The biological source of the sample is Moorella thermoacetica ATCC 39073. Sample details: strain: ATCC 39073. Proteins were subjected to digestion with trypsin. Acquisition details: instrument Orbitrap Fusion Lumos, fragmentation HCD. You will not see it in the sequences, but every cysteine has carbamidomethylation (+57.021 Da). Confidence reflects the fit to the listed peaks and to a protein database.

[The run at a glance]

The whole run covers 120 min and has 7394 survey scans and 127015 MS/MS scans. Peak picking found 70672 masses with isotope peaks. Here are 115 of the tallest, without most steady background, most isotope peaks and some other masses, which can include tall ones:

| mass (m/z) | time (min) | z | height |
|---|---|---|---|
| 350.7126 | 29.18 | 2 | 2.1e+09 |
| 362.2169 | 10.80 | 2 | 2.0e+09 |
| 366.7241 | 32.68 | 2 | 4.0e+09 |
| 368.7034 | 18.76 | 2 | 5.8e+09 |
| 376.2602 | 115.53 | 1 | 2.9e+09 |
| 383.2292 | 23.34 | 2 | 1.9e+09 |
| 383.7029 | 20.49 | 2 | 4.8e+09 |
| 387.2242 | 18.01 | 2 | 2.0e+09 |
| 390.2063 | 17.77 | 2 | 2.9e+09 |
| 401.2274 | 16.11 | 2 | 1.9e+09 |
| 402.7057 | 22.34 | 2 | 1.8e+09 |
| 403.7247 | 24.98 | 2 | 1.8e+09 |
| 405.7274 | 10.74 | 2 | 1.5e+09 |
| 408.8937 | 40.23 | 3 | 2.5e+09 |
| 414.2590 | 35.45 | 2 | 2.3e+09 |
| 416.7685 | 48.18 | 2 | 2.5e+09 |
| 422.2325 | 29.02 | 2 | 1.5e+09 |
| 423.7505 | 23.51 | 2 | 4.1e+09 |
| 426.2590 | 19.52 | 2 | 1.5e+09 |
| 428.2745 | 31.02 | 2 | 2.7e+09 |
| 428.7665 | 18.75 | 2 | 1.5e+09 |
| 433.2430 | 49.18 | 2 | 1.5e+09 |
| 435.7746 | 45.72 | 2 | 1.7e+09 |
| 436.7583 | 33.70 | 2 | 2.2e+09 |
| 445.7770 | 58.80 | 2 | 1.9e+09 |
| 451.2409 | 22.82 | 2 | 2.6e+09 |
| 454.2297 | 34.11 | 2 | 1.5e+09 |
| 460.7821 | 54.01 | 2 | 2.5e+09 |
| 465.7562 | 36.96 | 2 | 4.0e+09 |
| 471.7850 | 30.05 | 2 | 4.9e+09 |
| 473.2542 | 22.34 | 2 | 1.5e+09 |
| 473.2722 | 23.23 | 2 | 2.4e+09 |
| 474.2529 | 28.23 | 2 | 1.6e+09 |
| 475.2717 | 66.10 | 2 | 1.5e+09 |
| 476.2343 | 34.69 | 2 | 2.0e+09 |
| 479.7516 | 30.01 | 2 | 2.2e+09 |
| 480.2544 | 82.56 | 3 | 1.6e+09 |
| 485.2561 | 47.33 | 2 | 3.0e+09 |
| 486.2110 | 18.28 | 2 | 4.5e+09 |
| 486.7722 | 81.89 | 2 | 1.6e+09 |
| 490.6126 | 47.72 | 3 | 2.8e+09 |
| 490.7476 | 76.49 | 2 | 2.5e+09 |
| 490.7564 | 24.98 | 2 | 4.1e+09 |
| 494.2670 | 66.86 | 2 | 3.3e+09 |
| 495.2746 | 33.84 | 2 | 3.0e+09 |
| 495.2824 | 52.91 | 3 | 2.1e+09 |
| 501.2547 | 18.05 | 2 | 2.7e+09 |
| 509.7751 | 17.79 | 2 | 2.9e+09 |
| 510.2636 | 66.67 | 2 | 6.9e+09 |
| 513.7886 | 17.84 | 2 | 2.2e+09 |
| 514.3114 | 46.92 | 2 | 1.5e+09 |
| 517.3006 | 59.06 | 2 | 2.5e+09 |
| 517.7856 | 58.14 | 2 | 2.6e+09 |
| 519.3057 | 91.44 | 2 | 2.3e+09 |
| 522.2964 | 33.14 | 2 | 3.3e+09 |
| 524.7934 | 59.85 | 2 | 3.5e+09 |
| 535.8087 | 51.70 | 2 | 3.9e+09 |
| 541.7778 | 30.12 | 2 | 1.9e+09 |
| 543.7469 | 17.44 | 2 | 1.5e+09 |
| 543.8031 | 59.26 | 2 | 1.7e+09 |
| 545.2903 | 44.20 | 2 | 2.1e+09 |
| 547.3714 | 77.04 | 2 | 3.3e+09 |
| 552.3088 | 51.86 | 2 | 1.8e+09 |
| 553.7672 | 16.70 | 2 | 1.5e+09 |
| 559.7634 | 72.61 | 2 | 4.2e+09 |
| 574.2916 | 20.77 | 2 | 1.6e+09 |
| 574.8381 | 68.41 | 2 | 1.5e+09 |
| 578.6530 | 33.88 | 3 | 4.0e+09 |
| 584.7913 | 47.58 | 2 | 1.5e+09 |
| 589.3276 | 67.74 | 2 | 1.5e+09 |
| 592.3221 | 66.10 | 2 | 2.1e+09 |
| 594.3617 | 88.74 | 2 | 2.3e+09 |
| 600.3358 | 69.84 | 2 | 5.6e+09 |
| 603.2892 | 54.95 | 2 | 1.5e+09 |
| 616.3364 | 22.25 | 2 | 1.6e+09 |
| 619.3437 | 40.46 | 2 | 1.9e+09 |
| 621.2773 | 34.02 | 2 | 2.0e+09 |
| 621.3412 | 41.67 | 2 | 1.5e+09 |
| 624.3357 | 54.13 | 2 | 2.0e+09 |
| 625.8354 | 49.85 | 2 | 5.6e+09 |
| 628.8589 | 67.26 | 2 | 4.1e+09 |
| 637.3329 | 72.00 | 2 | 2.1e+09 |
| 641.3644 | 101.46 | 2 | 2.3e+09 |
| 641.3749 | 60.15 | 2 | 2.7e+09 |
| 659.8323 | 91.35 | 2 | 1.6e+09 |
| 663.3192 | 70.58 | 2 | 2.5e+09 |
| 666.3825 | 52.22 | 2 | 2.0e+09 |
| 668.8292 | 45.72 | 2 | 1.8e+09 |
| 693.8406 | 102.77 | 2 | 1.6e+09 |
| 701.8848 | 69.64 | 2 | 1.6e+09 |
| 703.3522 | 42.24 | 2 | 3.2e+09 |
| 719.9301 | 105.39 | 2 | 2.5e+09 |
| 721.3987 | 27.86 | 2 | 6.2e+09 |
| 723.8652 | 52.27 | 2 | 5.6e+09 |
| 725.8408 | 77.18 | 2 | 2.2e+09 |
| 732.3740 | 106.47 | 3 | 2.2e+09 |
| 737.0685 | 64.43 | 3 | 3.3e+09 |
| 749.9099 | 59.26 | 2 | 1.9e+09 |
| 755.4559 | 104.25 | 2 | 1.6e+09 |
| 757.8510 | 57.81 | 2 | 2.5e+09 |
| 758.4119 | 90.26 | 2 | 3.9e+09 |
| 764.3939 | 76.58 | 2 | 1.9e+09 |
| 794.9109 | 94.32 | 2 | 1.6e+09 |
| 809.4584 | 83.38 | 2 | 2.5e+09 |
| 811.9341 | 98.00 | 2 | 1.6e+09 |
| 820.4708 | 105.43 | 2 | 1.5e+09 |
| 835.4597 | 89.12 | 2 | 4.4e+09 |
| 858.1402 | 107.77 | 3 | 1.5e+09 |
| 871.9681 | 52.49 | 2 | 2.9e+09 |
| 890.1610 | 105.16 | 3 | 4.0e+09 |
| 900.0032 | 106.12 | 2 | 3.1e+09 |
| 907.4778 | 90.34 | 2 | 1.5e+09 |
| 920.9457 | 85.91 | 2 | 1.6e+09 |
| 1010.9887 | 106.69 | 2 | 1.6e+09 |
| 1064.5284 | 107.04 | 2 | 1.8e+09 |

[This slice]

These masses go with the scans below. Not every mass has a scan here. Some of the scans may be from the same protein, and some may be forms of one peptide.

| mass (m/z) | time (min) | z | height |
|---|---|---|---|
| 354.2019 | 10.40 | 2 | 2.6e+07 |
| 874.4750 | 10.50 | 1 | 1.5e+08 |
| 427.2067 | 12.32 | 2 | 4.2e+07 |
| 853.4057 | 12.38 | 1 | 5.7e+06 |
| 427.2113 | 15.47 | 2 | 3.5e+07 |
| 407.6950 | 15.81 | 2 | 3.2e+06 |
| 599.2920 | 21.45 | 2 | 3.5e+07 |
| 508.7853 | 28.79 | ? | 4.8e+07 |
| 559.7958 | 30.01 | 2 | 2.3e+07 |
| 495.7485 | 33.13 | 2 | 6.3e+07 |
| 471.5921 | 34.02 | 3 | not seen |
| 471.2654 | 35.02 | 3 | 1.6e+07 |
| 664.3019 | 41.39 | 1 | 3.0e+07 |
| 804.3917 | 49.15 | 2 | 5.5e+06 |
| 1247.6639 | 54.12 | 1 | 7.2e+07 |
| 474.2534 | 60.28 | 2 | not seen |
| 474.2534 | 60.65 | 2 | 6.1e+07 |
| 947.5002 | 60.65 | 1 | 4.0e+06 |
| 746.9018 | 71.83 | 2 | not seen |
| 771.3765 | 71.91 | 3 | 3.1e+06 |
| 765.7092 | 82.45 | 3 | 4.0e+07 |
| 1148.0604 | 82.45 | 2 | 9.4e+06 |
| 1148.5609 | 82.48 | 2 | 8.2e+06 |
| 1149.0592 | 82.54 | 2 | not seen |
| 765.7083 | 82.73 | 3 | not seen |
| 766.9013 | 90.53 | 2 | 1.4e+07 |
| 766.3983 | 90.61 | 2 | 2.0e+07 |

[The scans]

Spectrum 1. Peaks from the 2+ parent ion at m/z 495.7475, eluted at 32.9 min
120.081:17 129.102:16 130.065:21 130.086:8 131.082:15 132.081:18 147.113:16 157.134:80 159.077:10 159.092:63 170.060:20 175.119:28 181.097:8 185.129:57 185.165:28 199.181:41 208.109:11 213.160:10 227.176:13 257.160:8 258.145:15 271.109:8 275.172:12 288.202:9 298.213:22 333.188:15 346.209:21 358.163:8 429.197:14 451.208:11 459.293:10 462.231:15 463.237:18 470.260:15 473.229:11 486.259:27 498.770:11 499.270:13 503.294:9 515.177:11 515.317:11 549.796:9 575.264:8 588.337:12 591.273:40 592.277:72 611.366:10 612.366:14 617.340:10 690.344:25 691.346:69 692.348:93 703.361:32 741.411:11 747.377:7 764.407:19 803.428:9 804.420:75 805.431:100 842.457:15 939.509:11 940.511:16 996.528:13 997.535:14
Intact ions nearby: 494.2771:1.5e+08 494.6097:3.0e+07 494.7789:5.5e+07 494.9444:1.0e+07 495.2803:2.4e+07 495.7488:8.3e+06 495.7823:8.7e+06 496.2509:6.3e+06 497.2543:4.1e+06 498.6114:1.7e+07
Fragment ions:
147.113  y1 +K
275.172  y2 +Q
346.209  y3 +A
459.293  y4 +L
588.337  y5 +E
703.361  y6 +D
129.102  y1-H2O
130.086  y1-NH3
257.160  y2-H2O
258.145  y2-NH3
159.092  immonium W
Top hit: WTDELAQK [99%]
Source protein: TRAP dicarboxylate transporter, DctP subunit (Moth_0422, Q2RLD6)
Further peaks fit a co-eluting peptide: ALLVEETGR/2 at m/z 494.28, with y1 175.119, b2 185.129, b3 298.213, y3 333.188, y4 462.231, y5 591.273, y6 690.344, y7 803.428

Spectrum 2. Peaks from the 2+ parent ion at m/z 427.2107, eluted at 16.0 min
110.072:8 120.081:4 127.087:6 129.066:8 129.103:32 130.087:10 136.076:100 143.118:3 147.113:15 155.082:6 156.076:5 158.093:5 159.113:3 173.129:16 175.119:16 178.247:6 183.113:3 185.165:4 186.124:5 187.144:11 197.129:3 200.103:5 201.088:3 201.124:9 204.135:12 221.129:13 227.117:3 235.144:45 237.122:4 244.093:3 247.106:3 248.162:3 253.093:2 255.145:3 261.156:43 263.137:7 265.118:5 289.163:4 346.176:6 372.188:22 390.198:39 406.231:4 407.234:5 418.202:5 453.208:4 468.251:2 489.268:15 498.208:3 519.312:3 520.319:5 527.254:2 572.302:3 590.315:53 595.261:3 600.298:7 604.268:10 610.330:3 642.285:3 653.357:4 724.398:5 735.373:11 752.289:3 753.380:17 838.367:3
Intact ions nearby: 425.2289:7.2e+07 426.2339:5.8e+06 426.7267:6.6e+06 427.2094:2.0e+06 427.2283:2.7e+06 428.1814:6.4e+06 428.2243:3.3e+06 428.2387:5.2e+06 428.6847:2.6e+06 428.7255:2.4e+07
Fragment ions:
147.113  y1 +K
261.156  y2 +N
129.066  b2 +AG
244.093  b3 +D
129.103  y1-H2O
130.087  y1-NH3
418.202  parent-H2O++
120.081  immonium F
Top hit: AGDFTTNK [90%]
Source protein: TRAP dicarboxylate transporter, DctP subunit (Moth_0422, Q2RLD6)
Further peaks fit a co-eluting peptide: VYTVEGGK/2 at m/z 426.73, with y2 204.135, b2 263.137, y4 390.198, y5 489.268, y6 590.315, y7 753.380

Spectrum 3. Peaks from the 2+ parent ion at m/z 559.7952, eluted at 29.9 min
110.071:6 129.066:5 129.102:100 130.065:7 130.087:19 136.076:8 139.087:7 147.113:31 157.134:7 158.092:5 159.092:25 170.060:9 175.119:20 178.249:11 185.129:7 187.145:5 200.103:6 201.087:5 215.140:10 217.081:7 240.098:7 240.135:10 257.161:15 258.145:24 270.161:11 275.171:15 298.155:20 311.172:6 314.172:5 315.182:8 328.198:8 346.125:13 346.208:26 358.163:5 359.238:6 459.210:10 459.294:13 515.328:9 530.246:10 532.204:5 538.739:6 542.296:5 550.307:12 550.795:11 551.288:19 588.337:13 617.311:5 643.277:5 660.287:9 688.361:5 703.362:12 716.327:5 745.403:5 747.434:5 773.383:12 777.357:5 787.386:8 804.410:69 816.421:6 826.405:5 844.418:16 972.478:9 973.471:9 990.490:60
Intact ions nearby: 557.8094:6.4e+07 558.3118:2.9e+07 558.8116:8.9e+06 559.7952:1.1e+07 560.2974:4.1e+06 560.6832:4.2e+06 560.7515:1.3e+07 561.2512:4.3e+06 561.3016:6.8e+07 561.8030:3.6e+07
Relative to scan 1, the neutral mass is about 128.10 Da heavier. Recurring here: that scan's y1, y2, y3, y4, y5 and y6.
Fragment ions:
147.113  y1 +K
275.171  y2 +Q
346.208  y3 +A
459.294  y4 +L
588.337  y5 +E
703.362  y6 +D
804.410  y7 +T
990.490  y8 +W
315.182  b2 +KW
773.383  b6
844.418  b7 +A
972.478  b8 +Q
129.102  y1-H2O
130.087  y1-NH3
257.161  y2-H2O
258.145  y2-NH3
328.198  y3-H2O
787.386  y7-NH3
973.471  y8-NH3
298.155  b2-NH3
643.277  b5-NH3
826.405  b7-H2O
816.421  a7
550.795  parent-H2O++
551.288  parent-NH3++
157.134  internal LA-CO
185.129  internal LA
200.103  internal AQ
217.081  internal TD
314.172  internal ELA
346.125  internal TDE
358.163  internal DEL
459.210  internal TDEL
532.204  internal WTDE
159.092  immonium W
Top hit: KWTDELAQK [99%]
Source protein: TRAP dicarboxylate transporter, DctP subunit (Moth_0422, Q2RLD6)

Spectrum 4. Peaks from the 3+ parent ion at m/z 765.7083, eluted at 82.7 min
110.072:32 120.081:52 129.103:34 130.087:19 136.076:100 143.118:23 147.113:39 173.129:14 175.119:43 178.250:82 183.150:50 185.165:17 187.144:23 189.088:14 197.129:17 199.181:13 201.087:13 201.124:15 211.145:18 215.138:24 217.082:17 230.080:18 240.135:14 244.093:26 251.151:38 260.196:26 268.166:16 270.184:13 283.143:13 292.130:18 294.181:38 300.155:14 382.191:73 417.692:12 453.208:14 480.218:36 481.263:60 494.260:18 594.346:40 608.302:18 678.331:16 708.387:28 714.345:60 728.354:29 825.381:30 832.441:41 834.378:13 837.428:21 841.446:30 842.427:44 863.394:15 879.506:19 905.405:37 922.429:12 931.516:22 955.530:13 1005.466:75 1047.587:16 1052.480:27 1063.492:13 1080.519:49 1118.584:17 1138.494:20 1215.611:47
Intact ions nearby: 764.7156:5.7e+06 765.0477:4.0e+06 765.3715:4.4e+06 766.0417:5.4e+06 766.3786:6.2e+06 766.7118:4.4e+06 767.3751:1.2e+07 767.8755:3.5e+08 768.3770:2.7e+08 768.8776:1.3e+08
Fragment ions:
147.113  y1 +K
294.181  y2 +F
494.260  y4 +AE
714.345  y6 +GY
1005.466  y8 +YQ
1215.611  y10 +PI
608.302  y10++
251.151  b2 +IH
382.191  b3 +M
481.263  b4 +V
594.346  b5 +I
708.387  b6 +N
837.428  b7 +E
1080.519  b9 +QD
129.103  y1-H2O
130.087  y1-NH3
825.381  y7-NH3
1063.492  b9-NH3
183.150  internal PI-CO
201.087  internal AE
211.145  internal PI
244.093  internal NE
292.130  internal YQ
110.072  immonium H
120.081  immonium F
136.076  immonium Y
Top hit: IHMVINEQDPIYQGYAEFK [99%]
Source protein: TRAP dicarboxylate transporter, DctP subunit (Moth_0422, Q2RLD6)

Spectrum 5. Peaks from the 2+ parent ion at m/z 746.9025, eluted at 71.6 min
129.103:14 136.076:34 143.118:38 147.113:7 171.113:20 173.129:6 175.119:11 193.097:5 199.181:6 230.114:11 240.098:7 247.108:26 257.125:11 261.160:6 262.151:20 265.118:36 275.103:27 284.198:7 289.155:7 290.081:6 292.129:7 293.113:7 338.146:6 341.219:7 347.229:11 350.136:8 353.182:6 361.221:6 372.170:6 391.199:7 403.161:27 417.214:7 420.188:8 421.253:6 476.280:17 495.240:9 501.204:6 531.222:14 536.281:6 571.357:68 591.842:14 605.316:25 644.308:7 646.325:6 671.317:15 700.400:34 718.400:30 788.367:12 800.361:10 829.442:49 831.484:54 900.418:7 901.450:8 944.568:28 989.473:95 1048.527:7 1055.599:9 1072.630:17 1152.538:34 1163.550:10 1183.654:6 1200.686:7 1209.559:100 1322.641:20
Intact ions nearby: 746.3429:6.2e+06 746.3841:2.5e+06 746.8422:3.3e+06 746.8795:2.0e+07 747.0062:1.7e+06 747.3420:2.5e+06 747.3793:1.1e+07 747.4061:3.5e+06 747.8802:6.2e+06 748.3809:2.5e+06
Fragment ions:
147.113  y1 +K
347.229  y3 +SI
605.316  y5 +EE
718.400  y6 +I
831.484  y7 +L
944.568  y8 +I
1072.630  y9 +Q
1200.686  y10 +Q
293.113  b2 +EY
129.103  y1-H2O
1055.599  y9-NH3
1183.654  y10-NH3
591.842  y10-H2O++
275.103  b2-H2O
403.161  b3-H2O
531.222  b4-H2O
644.308  b5-H2O
265.118  a2
420.188  internal YQQ
136.076  immonium Y
Top hit: EYQQILIEESIK [99%]
Source protein: TRAP dicarboxylate transporter, DctP subunit (Moth_0422, Q2RLD6)
Further peaks fit a co-eluting peptide: GILGYCEEPLVSR/2 at m/z 746.87, with b2 171.113, y1 175.119, y2 262.151, b3 284.198, b4 341.219, y3 361.221, y5 571.357, y6 700.400, y7 829.442, y8 989.473, y9 1152.538, y10 1209.559, y11 1322.641

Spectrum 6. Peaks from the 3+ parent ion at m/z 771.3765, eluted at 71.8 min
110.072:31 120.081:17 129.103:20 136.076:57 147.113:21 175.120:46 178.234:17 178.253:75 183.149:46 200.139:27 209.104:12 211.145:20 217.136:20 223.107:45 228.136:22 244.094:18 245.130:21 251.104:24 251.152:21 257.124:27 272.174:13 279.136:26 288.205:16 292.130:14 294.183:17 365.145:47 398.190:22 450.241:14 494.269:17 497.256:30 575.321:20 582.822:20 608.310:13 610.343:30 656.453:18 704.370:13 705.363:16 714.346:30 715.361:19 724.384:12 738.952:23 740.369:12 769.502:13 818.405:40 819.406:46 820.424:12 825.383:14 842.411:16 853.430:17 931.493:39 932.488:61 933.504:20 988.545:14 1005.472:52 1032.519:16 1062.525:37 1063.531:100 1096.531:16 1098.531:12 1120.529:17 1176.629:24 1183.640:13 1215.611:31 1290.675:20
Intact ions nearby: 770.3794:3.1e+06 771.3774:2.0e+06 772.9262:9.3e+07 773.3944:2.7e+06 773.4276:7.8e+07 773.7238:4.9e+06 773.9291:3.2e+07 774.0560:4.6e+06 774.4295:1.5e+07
Fragment ions:
147.113  y1 +K
294.183  y2 +F
494.269  y4 +AE
714.346  y6 +GY
842.411  y7 +Q
1005.472  y8 +Y
1215.611  y10 +PI
608.310  y10++
251.152  b2 +IH
398.190  b3 +M(+15.99)
497.256  b4 +V
610.343  b5 +I
724.384  b6 +N
853.430  b7 +E
1096.531  b9 +QD
129.103  y1-H2O
825.383  y7-NH3
1032.519  b9-CH4SO
292.130  internal GYA
110.072  immonium H
120.081  immonium F
136.076  immonium Y
Top hit: IHM(+15.99)VINEQDPIYQGYAEFK as its M+1 isotope [99%]
Source protein: TRAP dicarboxylate transporter, DctP subunit (Moth_0422, Q2RLD6)

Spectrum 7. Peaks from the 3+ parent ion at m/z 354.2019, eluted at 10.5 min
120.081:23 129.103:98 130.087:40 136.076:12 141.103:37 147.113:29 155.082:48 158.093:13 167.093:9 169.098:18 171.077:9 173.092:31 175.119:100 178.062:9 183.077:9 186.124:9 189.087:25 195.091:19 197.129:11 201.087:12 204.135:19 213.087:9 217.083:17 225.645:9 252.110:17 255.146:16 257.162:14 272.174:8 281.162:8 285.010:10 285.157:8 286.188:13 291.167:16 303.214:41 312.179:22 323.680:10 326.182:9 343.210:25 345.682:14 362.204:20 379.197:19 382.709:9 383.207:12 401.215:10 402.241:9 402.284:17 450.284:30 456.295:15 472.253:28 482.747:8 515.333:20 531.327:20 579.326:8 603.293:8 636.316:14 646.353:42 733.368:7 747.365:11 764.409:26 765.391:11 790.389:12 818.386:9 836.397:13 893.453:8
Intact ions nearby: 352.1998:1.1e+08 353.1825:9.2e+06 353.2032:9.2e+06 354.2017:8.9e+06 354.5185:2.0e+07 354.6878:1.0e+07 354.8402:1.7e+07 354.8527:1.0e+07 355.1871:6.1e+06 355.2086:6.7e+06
Fragment ions:
147.113  y1 +K
204.135  y2 +G
186.124  b2 +KG
129.103  y1-H2O
130.087  y1-NH3
401.215  y4-H2O
169.098  b2-NH3
Top hit: KGVEARTNGK as its M+1 isotope [75%]
Source protein: TRAP dicarboxylate transporter, DctP subunit (Moth_0422, Q2RLD6), if the peptide is right

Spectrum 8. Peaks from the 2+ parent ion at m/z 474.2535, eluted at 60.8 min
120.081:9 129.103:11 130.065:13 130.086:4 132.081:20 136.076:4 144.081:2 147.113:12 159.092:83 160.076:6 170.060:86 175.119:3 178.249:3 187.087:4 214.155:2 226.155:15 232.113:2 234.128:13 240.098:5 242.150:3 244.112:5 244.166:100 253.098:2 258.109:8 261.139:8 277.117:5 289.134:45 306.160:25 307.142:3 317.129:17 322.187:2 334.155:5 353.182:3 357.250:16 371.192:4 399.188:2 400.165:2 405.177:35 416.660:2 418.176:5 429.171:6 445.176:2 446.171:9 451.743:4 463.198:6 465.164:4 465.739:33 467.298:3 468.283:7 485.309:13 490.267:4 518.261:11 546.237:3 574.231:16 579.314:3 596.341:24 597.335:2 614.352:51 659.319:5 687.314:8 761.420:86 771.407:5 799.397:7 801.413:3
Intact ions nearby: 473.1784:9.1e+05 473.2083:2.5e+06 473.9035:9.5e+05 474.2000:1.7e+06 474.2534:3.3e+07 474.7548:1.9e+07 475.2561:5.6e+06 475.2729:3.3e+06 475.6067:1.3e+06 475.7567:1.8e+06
Fragment ions:
147.113  y1 +K
244.166  y2 +P
357.250  y3 +L
485.309  y4 +Q
614.352  y5 +E
761.420  y6 +F
334.155  b2 +WF
463.198  b3 +E
129.103  y1-H2O
130.086  y1-NH3
226.155  y2-H2O
467.298  y4-H2O
468.283  y4-NH3
596.341  y5-H2O
574.231  b4-NH3
687.314  b5-NH3
306.160  a2
465.739  parent-NH3++
214.155  internal QL-CO
240.098  internal EQ-H2O
242.150  internal QL
258.109  internal EQ
277.117  internal FE
353.182  internal EQL-H2O
371.192  internal EQL
405.177  internal FEQ
518.261  internal FEQL
120.081  immonium F
159.092  immonium W
Top hit: WFEQLPK [99%]
Source protein: TRAP dicarboxylate transporter, DctP subunit (Moth_0422, Q2RLD6)

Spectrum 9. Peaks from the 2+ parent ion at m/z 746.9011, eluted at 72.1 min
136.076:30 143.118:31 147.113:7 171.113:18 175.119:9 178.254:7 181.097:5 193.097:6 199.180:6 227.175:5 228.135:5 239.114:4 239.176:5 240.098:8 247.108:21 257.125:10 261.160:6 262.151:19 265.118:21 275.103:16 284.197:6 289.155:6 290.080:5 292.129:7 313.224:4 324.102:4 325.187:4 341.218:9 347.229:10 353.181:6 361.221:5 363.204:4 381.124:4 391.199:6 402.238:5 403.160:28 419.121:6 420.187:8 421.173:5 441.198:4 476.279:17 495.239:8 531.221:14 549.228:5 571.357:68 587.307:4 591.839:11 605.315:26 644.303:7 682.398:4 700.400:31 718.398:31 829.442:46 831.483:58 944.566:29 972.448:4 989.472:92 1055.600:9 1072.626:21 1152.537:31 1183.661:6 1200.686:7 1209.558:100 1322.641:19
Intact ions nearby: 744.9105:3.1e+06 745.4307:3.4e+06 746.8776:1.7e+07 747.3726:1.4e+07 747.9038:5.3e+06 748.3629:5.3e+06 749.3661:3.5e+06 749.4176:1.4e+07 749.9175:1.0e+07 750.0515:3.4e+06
The same precursor as scan 5. The peaks in common include scan 5's y1, y3, y5, y6, y7, y8, y9 and y10.
Fragment ions:
147.113  y1 +K
347.229  y3 +SI
605.315  y5 +EE
718.398  y6 +I
831.483  y7 +L
944.566  y8 +I
1072.626  y9 +Q
1200.686  y10 +Q
421.173  b3 +EYQ
549.228  b4 +Q
587.307  y5-H2O
1055.600  y9-NH3
1183.661  y10-NH3
591.839  y10-H2O++
275.103  b2-H2O
403.160  b3-H2O
531.221  b4-H2O
644.303  b5-H2O
265.118  a2
420.187  internal YQQ
136.076  immonium Y
Top hit: EYQQILIEESIK [99%]
Source protein: TRAP dicarboxylate transporter, DctP subunit (Moth_0422, Q2RLD6)
Further peaks fit a co-eluting peptide: GILGYCEEPLVSR/2 at m/z 746.87, with b2 171.113, y1 175.119, y2 262.151, b3 284.197, b4 341.218, y3 361.221, y5 571.357, y6 700.400, y7 829.442, y8 989.472, y9 1152.537, y10 1209.558, y11 1322.641

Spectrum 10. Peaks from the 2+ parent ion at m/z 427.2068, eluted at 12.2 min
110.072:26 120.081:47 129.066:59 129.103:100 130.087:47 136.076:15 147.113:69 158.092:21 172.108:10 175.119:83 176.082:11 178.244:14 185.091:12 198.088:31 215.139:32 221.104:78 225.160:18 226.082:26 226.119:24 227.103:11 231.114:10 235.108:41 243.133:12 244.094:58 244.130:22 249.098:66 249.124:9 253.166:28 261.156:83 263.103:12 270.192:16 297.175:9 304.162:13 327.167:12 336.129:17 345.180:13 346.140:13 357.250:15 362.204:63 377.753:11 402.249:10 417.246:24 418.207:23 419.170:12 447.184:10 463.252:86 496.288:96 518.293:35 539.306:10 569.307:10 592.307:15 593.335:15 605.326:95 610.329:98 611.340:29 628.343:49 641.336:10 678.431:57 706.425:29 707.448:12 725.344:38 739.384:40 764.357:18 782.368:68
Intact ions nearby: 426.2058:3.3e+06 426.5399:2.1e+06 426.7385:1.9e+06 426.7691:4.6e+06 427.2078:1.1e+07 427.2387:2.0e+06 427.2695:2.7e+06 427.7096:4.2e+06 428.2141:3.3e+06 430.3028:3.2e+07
The same precursor as scan 2, but 4 min earlier. Shared peaks include that scan's b2, b3, y1 and y2.
Fragment ions:
147.113  y1 +K
261.156  y2 +N
362.204  y3 +T
463.252  y4 +T
725.344  y6 +DF
782.368  y7 +G
129.066  b2 +AG
244.094  b3 +D
129.103  y1-H2O
130.087  y1-NH3
244.130  y2-NH3
345.180  y3-NH3
592.307  y5-H2O
764.357  y7-H2O
226.082  b3-H2O
120.081  immonium F
Top hit: AGDFTTNK [99%]
Source protein: TRAP dicarboxylate transporter, DctP subunit (Moth_0422, Q2RLD6)

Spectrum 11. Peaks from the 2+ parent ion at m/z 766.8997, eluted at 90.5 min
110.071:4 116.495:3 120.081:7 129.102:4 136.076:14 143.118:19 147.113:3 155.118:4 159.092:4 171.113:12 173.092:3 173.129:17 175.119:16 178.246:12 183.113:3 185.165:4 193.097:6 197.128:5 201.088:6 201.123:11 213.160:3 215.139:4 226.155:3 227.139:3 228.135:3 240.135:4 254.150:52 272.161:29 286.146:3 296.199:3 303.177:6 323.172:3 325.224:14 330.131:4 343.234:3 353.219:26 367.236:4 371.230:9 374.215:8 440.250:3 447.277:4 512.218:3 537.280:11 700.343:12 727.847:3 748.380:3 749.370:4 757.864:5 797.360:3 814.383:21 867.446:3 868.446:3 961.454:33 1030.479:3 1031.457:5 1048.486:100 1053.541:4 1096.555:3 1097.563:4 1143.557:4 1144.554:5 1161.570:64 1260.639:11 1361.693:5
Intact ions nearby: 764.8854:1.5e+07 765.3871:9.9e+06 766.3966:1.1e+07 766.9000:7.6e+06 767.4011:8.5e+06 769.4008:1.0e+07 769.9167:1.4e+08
Fragment ions:
175.119  y1 +R
303.177  y3 +GA
374.215  y4 +A
537.280  y5 +Y
700.343  y6 +Y
814.383  y7 +N
961.454  y8 +F
1048.486  y9 +S
1161.570  y10 +L
1260.639  y11 +V
1361.693  y12 +T
171.113  b2 +GL
272.161  b3 +T
371.230  b4 +V
797.360  y7-NH3
1030.479  y9-H2O
1031.457  y9-NH3
1143.557  y10-H2O
1144.554  y10-NH3
254.150  b3-H2O
353.219  b4-H2O
143.118  a2
343.234  a4
173.129  internal TV-CO
183.113  internal TV-H2O
185.165  internal VL-CO
197.128  internal LT-H2O
201.123  internal TV
213.160  internal VL
215.139  internal LT
512.218  internal SFNY
120.081  immonium F
136.076  immonium Y
Top hit: GLTVLSFNYYAGAR as its M+1 isotope [99%]
Source protein: TRAP dicarboxylate transporter, DctP subunit (Moth_0422, Q2RLD6)

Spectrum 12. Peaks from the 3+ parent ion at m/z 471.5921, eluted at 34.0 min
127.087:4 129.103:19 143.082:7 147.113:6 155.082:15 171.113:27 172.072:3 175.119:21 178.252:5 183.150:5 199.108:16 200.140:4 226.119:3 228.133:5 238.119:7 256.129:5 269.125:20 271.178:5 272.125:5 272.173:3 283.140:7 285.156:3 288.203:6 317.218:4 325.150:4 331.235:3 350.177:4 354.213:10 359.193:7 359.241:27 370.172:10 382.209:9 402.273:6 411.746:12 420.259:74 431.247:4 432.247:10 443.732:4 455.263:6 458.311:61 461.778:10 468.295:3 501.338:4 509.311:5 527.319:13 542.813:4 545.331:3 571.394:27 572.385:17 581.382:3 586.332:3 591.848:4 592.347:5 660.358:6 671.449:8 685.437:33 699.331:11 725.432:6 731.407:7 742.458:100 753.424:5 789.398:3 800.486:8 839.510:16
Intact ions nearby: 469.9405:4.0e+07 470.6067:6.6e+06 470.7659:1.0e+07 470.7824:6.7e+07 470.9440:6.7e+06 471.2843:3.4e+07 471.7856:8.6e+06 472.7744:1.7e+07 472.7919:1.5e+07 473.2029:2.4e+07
Fragment ions:
147.113  y1 +K
317.218  y3 +GL
432.247  y4 +N(+0.98)
545.331  y5 +L
660.358  y6 +D
789.398  y7 +E
443.732  y8++ +P
527.319  b5
753.424  b7 +PE
129.103  y1-H2O
509.311  b5-H2O
Top hit: KPISTPEDLN(+0.98)GLK [90%]
Source protein: TRAP dicarboxylate transporter, DctP subunit (Moth_0422, Q2RLD6)

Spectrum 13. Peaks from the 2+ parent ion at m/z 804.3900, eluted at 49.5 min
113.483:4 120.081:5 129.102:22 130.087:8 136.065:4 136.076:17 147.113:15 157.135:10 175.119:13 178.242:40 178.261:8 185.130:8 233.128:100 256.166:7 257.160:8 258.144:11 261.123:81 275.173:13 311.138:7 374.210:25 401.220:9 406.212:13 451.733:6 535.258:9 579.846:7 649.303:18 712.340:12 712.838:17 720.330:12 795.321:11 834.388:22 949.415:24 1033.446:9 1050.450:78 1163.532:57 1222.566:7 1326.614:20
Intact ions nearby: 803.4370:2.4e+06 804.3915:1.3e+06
Fragment ions:
147.113  y1 +K
275.173  y2 +Q
406.212  y3 +M
535.258  y4 +E
649.303  y5 +N
720.330  y6 +A
834.388  y7 +N
949.415  y8 +D
1050.450  y9 +T
1163.532  y10 +L
1326.614  y11 +Y
712.340  y12++ +P
185.130  b2 +LA
129.102  y1-H2O
130.087  y1-NH3
257.160  y2-H2O
258.144  y2-NH3
1033.446  y9-NH3
157.135  a2
233.128  internal PY-CO
261.123  internal PY
374.210  internal PYL
136.076  immonium Y
712.838  y12++ iso1
Top hit: LAPYLTDNANEMQK [99%]
Source protein: TRAP dicarboxylate transporter, DctP subunit (Moth_0422, Q2RLD6)

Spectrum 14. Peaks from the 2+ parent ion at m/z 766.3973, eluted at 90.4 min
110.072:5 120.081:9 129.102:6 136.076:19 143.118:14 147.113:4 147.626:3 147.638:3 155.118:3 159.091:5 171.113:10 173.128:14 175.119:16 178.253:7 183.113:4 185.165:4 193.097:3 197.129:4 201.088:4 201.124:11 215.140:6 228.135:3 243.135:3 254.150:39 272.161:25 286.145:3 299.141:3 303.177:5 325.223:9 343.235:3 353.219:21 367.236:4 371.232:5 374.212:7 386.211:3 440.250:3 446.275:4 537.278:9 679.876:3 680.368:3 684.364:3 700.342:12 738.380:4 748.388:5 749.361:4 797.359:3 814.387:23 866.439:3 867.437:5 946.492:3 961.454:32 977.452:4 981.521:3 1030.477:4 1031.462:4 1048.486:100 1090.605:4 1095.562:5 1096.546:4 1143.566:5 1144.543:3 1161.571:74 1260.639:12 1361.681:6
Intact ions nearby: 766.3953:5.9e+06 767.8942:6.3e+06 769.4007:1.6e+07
Fragment ions:
175.119  y1 +R
303.177  y3 +GA
374.212  y4 +A
537.278  y5 +Y
700.342  y6 +Y
814.387  y7 +N
961.454  y8 +F
1048.486  y9 +S
1161.571  y10 +L
1260.639  y11 +V
1361.681  y12 +T
171.113  b2 +GL
272.161  b3 +T
371.232  b4 +V
797.359  y7-NH3
1030.477  y9-H2O
1031.462  y9-NH3
1143.566  y10-H2O
1144.543  y10-NH3
254.150  b3-H2O
353.219  b4-H2O
143.118  a2
343.235  a4
173.128  internal TV-CO
183.113  internal TV-H2O
197.129  internal LT-H2O
201.124  internal TV
215.140  internal LT
120.081  immonium F
136.076  immonium Y
Top hit: GLTVLSFNYYAGAR [99%]
Source protein: TRAP dicarboxylate transporter, DctP subunit (Moth_0422, Q2RLD6)

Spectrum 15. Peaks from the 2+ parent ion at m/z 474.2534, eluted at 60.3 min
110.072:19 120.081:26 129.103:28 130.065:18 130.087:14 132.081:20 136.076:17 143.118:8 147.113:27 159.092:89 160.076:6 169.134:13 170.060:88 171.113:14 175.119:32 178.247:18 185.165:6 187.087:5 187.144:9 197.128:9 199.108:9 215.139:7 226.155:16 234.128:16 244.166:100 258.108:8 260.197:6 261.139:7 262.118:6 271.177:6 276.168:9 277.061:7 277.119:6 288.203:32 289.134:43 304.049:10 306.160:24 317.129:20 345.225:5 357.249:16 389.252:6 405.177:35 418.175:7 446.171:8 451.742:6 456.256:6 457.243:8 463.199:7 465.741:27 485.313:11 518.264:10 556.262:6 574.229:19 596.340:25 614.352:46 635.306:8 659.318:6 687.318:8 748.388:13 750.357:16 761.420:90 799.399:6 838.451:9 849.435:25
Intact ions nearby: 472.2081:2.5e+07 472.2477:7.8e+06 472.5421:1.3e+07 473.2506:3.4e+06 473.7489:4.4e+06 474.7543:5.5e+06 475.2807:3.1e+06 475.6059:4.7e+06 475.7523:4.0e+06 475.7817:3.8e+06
The same precursor as scan 8. Shared peaks include scan 8's b3, y1, y2, y3, y4, y5 and y6.
Fragment ions:
147.113  y1 +K
244.166  y2 +P
357.249  y3 +L
485.313  y4 +Q
614.352  y5 +E
761.420  y6 +F
463.199  b3 +WFE
129.103  y1-H2O
130.087  y1-NH3
226.155  y2-H2O
596.340  y5-H2O
574.229  b4-NH3
687.318  b5-NH3
306.160  a2
465.741  parent-NH3++
258.108  internal EQ
277.119  internal FE
405.177  internal FEQ
518.264  internal FEQL
120.081  immonium F
159.092  immonium W
Top hit: WFEQLPK [99%]
Source protein: TRAP dicarboxylate transporter, DctP subunit (Moth_0422, Q2RLD6)

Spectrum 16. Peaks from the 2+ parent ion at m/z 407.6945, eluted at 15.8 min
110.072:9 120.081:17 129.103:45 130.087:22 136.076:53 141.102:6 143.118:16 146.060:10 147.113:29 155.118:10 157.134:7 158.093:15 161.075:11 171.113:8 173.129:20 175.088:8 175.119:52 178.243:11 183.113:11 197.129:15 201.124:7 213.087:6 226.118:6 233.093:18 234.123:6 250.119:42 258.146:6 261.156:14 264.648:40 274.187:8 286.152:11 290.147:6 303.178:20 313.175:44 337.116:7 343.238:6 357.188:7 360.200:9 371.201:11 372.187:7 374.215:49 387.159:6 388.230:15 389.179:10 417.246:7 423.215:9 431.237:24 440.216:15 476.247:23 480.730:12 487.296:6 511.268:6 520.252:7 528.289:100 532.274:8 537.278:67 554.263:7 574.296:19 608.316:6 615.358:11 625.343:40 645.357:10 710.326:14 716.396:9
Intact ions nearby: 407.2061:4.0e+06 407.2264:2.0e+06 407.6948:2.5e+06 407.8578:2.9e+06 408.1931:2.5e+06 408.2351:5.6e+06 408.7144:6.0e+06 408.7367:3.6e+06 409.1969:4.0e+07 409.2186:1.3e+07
Relative to scan 14, this peptide measures about 717.41 Da lighter. Shared peaks include that scan's y1, y3, y4 and y5.
Fragment ions:
175.119  y1 +R
303.178  y3 +GA
374.215  y4 +A
537.278  y5 +Y
158.093  y1-NH3
286.152  y3-NH3
357.188  y4-NH3
520.252  y5-NH3
250.119  a2
136.076  immonium Y
Top hit: NYYAGAR [98%]
Source protein: TRAP dicarboxylate transporter, DctP subunit (Moth_0422, Q2RLD6)

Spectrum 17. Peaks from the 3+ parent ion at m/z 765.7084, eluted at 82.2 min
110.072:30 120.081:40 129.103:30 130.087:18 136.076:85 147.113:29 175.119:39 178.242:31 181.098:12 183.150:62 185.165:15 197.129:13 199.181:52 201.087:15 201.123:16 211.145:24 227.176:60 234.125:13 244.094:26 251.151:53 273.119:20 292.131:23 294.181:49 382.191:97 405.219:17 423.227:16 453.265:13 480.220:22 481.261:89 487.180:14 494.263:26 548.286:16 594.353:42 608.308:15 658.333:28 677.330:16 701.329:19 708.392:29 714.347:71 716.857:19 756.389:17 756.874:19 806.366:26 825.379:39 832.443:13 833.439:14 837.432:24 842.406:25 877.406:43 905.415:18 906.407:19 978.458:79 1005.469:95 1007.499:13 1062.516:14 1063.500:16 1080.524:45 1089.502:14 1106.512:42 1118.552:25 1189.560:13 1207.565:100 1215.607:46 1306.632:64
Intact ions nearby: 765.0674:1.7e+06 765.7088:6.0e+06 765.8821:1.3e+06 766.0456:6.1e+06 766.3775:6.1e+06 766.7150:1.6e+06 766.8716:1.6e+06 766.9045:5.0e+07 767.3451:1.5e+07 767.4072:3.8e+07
The same precursor as scan 4 and at about the same time. The peaks in common include that scan's b9, y1, y2, y4, y6, y8, y10 and y10++.
Fragment ions:
147.113  y1 +K
294.181  y2 +F
423.227  y3 +E
494.263  y4 +A
714.347  y6 +GY
842.406  y7 +Q
1005.469  y8 +Y
1118.552  y9 +I
1215.607  y10 +P
608.308  y10++
251.151  b2 +IH
382.191  b3 +M
481.261  b4 +V
594.353  b5 +I
708.392  b6 +N
837.432  b7 +E
1080.524  b9 +QD
129.103  y1-H2O
130.087  y1-NH3
405.219  y3-H2O
825.379  y7-NH3
1062.516  b9-H2O
1063.500  b9-NH3
453.265  a4
183.150  internal PI-CO
201.087  internal AE
211.145  internal PI
244.094  internal NE
292.131  internal YQ
487.180  internal NEQD
110.072  immonium H
120.081  immonium F
136.076  immonium Y
Top hit: IHMVINEQDPIYQGYAEFK [99%]
Source protein: TRAP dicarboxylate transporter, DctP subunit (Moth_0422, Q2RLD6)

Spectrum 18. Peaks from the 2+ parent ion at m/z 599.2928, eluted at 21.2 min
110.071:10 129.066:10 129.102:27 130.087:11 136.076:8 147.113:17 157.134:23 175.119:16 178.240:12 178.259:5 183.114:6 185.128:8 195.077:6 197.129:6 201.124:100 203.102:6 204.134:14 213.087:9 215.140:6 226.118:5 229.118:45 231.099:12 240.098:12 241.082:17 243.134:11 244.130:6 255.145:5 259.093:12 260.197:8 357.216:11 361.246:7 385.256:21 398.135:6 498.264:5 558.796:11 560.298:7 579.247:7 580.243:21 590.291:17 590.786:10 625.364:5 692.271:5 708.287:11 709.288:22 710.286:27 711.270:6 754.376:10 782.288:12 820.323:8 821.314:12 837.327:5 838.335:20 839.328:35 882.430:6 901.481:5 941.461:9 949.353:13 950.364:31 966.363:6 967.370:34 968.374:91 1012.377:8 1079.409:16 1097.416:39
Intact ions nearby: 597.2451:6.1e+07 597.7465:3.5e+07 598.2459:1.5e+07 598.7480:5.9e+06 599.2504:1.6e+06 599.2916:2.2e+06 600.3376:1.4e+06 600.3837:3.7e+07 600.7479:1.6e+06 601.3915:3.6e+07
Fragment ions:
147.113  y1 +K
260.197  y2 +L
361.246  y3 +T
625.364  y5 +TY
941.461  y8 +DSN
129.102  y1-H2O
130.087  y1-NH3
240.098  b2-NH3
820.323  b7-NH3
590.291  parent-H2O++
590.786  parent-NH3++
136.076  immonium Y
Top hit: QQDSNTYTLK [90%]
Source protein: TRAP dicarboxylate transporter, DctP subunit (Moth_0422, Q2RLD6)

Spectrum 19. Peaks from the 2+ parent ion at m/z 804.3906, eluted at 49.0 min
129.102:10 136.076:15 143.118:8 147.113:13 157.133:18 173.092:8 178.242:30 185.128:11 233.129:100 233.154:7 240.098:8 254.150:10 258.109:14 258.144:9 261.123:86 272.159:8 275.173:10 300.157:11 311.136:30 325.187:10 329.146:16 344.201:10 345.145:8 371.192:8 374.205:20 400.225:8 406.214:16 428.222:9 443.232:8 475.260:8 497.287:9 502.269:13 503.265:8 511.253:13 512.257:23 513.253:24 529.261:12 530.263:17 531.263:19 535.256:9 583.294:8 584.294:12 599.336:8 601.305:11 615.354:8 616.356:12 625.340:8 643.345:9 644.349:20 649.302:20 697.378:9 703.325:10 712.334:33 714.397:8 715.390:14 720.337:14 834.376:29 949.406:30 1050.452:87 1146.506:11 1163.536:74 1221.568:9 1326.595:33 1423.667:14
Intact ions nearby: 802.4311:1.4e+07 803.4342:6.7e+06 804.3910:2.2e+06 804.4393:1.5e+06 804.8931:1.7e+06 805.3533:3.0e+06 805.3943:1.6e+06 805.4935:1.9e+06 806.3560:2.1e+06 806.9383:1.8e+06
Same precursor as scan 13. Recurring here: that scan's y5, y6, y7, y8, y9, y10, y11 and y12++.
Fragment ions:
147.113  y1 +K
275.173  y2 +Q
406.214  y3 +M
535.256  y4 +E
649.302  y5 +N
720.337  y6 +A
834.376  y7 +N
949.406  y8 +D
1050.452  y9 +T
1163.536  y10 +L
1326.595  y11 +Y
1423.667  y12 +P
712.334  y12++
185.128  b2 +LA
129.102  y1-H2O
258.144  y2-NH3
1146.506  y10-NH3
703.325  y12-H2O++
157.133  a2
136.076  immonium Y
Top hit: LAPYLTDNANEMQK [99%]
Source protein: TRAP dicarboxylate transporter, DctP subunit (Moth_0422, Q2RLD6)

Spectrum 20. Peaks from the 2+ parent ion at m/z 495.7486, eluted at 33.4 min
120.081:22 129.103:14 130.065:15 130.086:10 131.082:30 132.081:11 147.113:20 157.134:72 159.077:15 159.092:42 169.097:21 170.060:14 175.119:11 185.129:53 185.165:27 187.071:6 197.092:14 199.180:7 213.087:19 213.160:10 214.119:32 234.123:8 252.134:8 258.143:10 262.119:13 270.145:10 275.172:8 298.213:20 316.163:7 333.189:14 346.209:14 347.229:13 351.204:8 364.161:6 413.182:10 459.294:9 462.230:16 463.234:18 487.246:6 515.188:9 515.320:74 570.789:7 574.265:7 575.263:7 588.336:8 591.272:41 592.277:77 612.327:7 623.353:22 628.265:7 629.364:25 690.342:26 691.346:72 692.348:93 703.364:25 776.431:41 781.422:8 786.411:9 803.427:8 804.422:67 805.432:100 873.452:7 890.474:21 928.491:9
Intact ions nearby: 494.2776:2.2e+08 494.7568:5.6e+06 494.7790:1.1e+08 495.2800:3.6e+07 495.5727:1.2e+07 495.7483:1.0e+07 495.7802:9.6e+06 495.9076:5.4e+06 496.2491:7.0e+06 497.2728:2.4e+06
The same precursor as scan 1 and at about the same time. The peaks in common include scan 1's y1, y2, y3, y4, y5 and y6.
Fragment ions:
147.113  y1 +K
275.172  y2 +Q
346.209  y3 +A
459.294  y4 +L
588.336  y5 +E
703.364  y6 +D
129.103  y1-H2O
130.086  y1-NH3
258.143  y2-NH3
159.092  immonium W
Top hit: WTDELAQK [99%]
Source protein: TRAP dicarboxylate transporter, DctP subunit (Moth_0422, Q2RLD6)
Further peaks fit a co-eluting peptide: ALLVEETGR/2 at m/z 494.28, with y1 175.119, b2 185.129, b3 298.213, y3 333.189, y4 462.230, y5 591.272, y6 690.342, y7 803.427

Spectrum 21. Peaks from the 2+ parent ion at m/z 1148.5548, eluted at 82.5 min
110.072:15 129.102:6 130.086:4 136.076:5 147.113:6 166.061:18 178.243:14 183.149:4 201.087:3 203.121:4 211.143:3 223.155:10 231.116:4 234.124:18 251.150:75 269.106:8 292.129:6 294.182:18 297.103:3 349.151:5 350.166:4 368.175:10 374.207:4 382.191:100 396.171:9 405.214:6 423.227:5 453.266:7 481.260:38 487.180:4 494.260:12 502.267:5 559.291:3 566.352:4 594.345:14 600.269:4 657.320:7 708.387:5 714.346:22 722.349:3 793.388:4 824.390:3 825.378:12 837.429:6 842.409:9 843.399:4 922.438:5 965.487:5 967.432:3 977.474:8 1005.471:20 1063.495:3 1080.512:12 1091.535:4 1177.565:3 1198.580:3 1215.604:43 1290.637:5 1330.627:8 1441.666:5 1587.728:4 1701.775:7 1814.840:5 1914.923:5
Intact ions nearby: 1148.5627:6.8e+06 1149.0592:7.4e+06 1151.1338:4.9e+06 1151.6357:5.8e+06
Fragment ions:
147.113  y1 +K
294.182  y2 +F
423.227  y3 +E
494.260  y4 +A
657.320  y5 +Y
714.346  y6 +G
842.409  y7 +Q
1005.471  y8 +Y
1215.604  y10 +PI
1330.627  y11 +D
1587.728  y13 +EQ
1701.775  y14 +N
1814.840  y15 +I
251.150  b2 +IH
382.191  b3 +M
481.260  b4 +V
594.345  b5 +I
708.387  b6 +N
837.429  b7 +E
965.487  b8 +Q
1080.512  b9 +D
1177.565  b10 +P
1290.637  b11 +I
129.102  y1-H2O
130.086  y1-NH3
405.214  y3-H2O
824.390  y7-H2O
825.378  y7-NH3
1198.580  y10-NH3
1441.666  y12-NH3
1063.495  b9-NH3
223.155  a2
453.266  a4
566.352  a5
183.149  internal PI-CO
201.087  internal AE
203.121  internal MV-CO
211.143  internal PI
231.116  internal MV
269.106  internal HM
292.129  internal YQ
349.151  internal YQG
368.175  internal HMV
374.207  internal PIY
487.180  internal NEQD
502.267  internal PIYQ
559.291  internal PIYQG
722.349  internal PIYQGY
110.072  immonium H
136.076  immonium Y
Top hit: IHMVINEQDPIYQGYAEFK as its M+1 isotope [90%]
Source protein: TRAP dicarboxylate transporter, DctP subunit (Moth_0422, Q2RLD6)

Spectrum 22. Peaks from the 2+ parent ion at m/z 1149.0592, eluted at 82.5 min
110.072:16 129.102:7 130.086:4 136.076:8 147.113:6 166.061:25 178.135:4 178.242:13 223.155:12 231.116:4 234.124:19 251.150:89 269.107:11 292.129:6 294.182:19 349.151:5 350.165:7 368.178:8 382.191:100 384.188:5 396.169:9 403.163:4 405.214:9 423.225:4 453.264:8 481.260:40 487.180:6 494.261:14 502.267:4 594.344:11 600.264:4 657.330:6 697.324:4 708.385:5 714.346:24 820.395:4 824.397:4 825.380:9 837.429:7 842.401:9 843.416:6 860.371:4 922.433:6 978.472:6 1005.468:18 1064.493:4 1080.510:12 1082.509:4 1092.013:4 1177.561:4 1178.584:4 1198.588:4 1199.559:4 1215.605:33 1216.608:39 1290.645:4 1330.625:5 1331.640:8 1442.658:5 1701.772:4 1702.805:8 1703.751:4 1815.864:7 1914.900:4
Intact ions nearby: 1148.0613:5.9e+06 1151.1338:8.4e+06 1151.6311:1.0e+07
Fragment ions:
147.113  y1 +K
294.182  y2 +F
423.225  y3 +E
494.261  y4 +A
657.330  y5 +Y
714.346  y6 +G
842.401  y7 +Q
1005.468  y8 +Y
1215.605  y10 +PI
1330.625  y11 +D
1701.772  y14 +NEQ
251.150  b2 +IH
382.191  b3 +M
481.260  b4 +V
594.344  b5 +I
708.385  b6 +N
837.429  b7 +E
1080.510  b9 +QD
1177.561  b10 +P
1290.645  b11 +I
129.102  y1-H2O
130.086  y1-NH3
405.214  y3-H2O
697.324  y6-NH3
824.397  y7-H2O
825.380  y7-NH3
1198.588  y10-NH3
1082.509  y18-H2O++
820.395  b7-NH3
223.155  a2
453.264  a4
231.116  internal MV
269.107  internal HM
292.129  internal YQ
349.151  internal YQG
368.178  internal HMV
487.180  internal NEQD
502.267  internal PIYQ
110.072  immonium H
136.076  immonium Y
1216.608  y10 iso1
1331.640  y11 iso1
Top hit: IHMVINEQDPIYQGYAEFK as its M+2 isotope [99%]
Source protein: TRAP dicarboxylate transporter, DctP subunit (Moth_0422, Q2RLD6)

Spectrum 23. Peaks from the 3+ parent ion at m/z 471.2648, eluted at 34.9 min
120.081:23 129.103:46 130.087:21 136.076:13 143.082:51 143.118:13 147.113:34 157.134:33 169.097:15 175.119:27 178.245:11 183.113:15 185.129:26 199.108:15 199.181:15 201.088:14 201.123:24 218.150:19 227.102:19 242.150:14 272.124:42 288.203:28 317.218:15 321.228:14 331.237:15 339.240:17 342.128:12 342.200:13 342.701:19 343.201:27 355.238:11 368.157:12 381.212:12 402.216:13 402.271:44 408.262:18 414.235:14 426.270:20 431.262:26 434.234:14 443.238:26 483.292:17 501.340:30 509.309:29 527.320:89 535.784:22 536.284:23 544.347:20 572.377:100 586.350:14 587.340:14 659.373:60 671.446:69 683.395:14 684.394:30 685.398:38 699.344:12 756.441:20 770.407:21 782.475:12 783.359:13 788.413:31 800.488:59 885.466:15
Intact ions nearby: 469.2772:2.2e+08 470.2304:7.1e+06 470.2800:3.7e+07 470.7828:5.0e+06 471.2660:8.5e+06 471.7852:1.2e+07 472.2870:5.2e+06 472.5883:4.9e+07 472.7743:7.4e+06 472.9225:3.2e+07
Against scan 12, this peptide measures about 0.98 Da lighter. The peaks in common include scan 12's b5, y1 and y3. Moved by the same mass, divided by the ion's charge: scan 12's y4 to 431.262, y5 to 544.347, y6 to 659.373, y7 to 788.413, y8++ to 443.238.
Fragment ions:
147.113  y1 +K
317.218  y3 +GL
431.262  y4 +N
544.347  y5 +L
659.373  y6 +D
788.413  y7 +E
885.466  y8 +P
443.238  y8++
339.240  b3 +KPI
426.270  b4 +S
527.320  b5 +T
129.103  y1-H2O
130.087  y1-NH3
414.235  y4-NH3
770.407  y7-H2O
434.234  y8-H2O++
321.228  b3-H2O
408.262  b4-H2O
509.309  b5-H2O
342.128  internal PED
Top hit: KPISTPEDLNGLK [99%]
Source protein: TRAP dicarboxylate transporter, DctP subunit (Moth_0422, Q2RLD6)
Further peaks fit a co-eluting peptide: AAEVAVALAK/2 at m/z 471.78, with b2 143.082, y2 218.150, b3 272.124, y3 331.237, y4 402.271, y5 501.340, y6 572.377, y7 671.446, y8 800.488

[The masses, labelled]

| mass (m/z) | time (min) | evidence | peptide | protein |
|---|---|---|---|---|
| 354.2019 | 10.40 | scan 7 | KGVEARTNGK as its M+1 isotope (uncertain) | TRAP dicarboxylate transporter, DctP subunit (Q2RLD6), if the peptide is right |
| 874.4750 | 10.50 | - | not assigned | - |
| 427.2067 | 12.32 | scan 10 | AGDFTTNK | TRAP dicarboxylate transporter, DctP subunit (Q2RLD6) |
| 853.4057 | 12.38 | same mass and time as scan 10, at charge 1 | AGDFTTNK | TRAP dicarboxylate transporter, DctP subunit (Q2RLD6) |
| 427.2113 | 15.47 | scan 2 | AGDFTTNK | TRAP dicarboxylate transporter, DctP subunit (Q2RLD6) |
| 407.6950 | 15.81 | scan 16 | NYYAGAR | TRAP dicarboxylate transporter, DctP subunit (Q2RLD6) |
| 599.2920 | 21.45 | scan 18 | QQDSNTYTLK | TRAP dicarboxylate transporter, DctP subunit (Q2RLD6) |
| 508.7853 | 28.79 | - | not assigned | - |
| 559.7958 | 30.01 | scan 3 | KWTDELAQK | TRAP dicarboxylate transporter, DctP subunit (Q2RLD6) |
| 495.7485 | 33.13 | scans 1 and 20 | WTDELAQK | TRAP dicarboxylate transporter, DctP subunit (Q2RLD6) |
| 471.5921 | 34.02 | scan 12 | KPISTPEDLN(+0.98)GLK | TRAP dicarboxylate transporter, DctP subunit (Q2RLD6) |
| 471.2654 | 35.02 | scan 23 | KPISTPEDLNGLK | TRAP dicarboxylate transporter, DctP subunit (Q2RLD6) |
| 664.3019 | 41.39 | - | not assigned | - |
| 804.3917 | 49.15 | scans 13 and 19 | LAPYLTDNANEMQK | TRAP dicarboxylate transporter, DctP subunit (Q2RLD6) |
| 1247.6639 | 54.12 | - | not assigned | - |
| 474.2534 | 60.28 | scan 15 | WFEQLPK | TRAP dicarboxylate transporter, DctP subunit (Q2RLD6) |
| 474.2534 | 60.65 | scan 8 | WFEQLPK | TRAP dicarboxylate transporter, DctP subunit (Q2RLD6) |
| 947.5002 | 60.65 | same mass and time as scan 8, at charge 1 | WFEQLPK | TRAP dicarboxylate transporter, DctP subunit (Q2RLD6) |
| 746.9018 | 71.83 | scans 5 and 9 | EYQQILIEESIK | TRAP dicarboxylate transporter, DctP subunit (Q2RLD6) |
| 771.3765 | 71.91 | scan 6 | IHM(+15.99)VINEQDPIYQGYAEFK as its M+1 isotope | TRAP dicarboxylate transporter, DctP subunit (Q2RLD6) |
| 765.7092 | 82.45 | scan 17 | IHMVINEQDPIYQGYAEFK | TRAP dicarboxylate transporter, DctP subunit (Q2RLD6) |
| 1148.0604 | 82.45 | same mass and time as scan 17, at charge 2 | IHMVINEQDPIYQGYAEFK | TRAP dicarboxylate transporter, DctP subunit (Q2RLD6) |
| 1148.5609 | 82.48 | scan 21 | IHMVINEQDPIYQGYAEFK as its M+1 isotope | TRAP dicarboxylate transporter, DctP subunit (Q2RLD6) |
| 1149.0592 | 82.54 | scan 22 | IHMVINEQDPIYQGYAEFK as its M+2 isotope | TRAP dicarboxylate transporter, DctP subunit (Q2RLD6) |
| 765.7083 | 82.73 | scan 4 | IHMVINEQDPIYQGYAEFK | TRAP dicarboxylate transporter, DctP subunit (Q2RLD6) |
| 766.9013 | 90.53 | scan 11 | GLTVLSFNYYAGAR as its M+1 isotope | TRAP dicarboxylate transporter, DctP subunit (Q2RLD6) |
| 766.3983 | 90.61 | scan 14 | GLTVLSFNYYAGAR | TRAP dicarboxylate transporter, DctP subunit (Q2RLD6) |

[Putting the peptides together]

- Scans 1, 2, 3, 4, 5, 6, 8, 9, 10, 11, 12, 13, 14, 15, 16, 17, 18, 19, 20, 21, 22 and 23: 11 peptides of TRAP dicarboxylate transporter, DctP subunit (Moth_0422, Q2RLD6). These scans cover residues 31-59, 116-129, 138-146, 148-161, 167-179 and 256-282 of its 335 residues. Scan 7 may belong here too.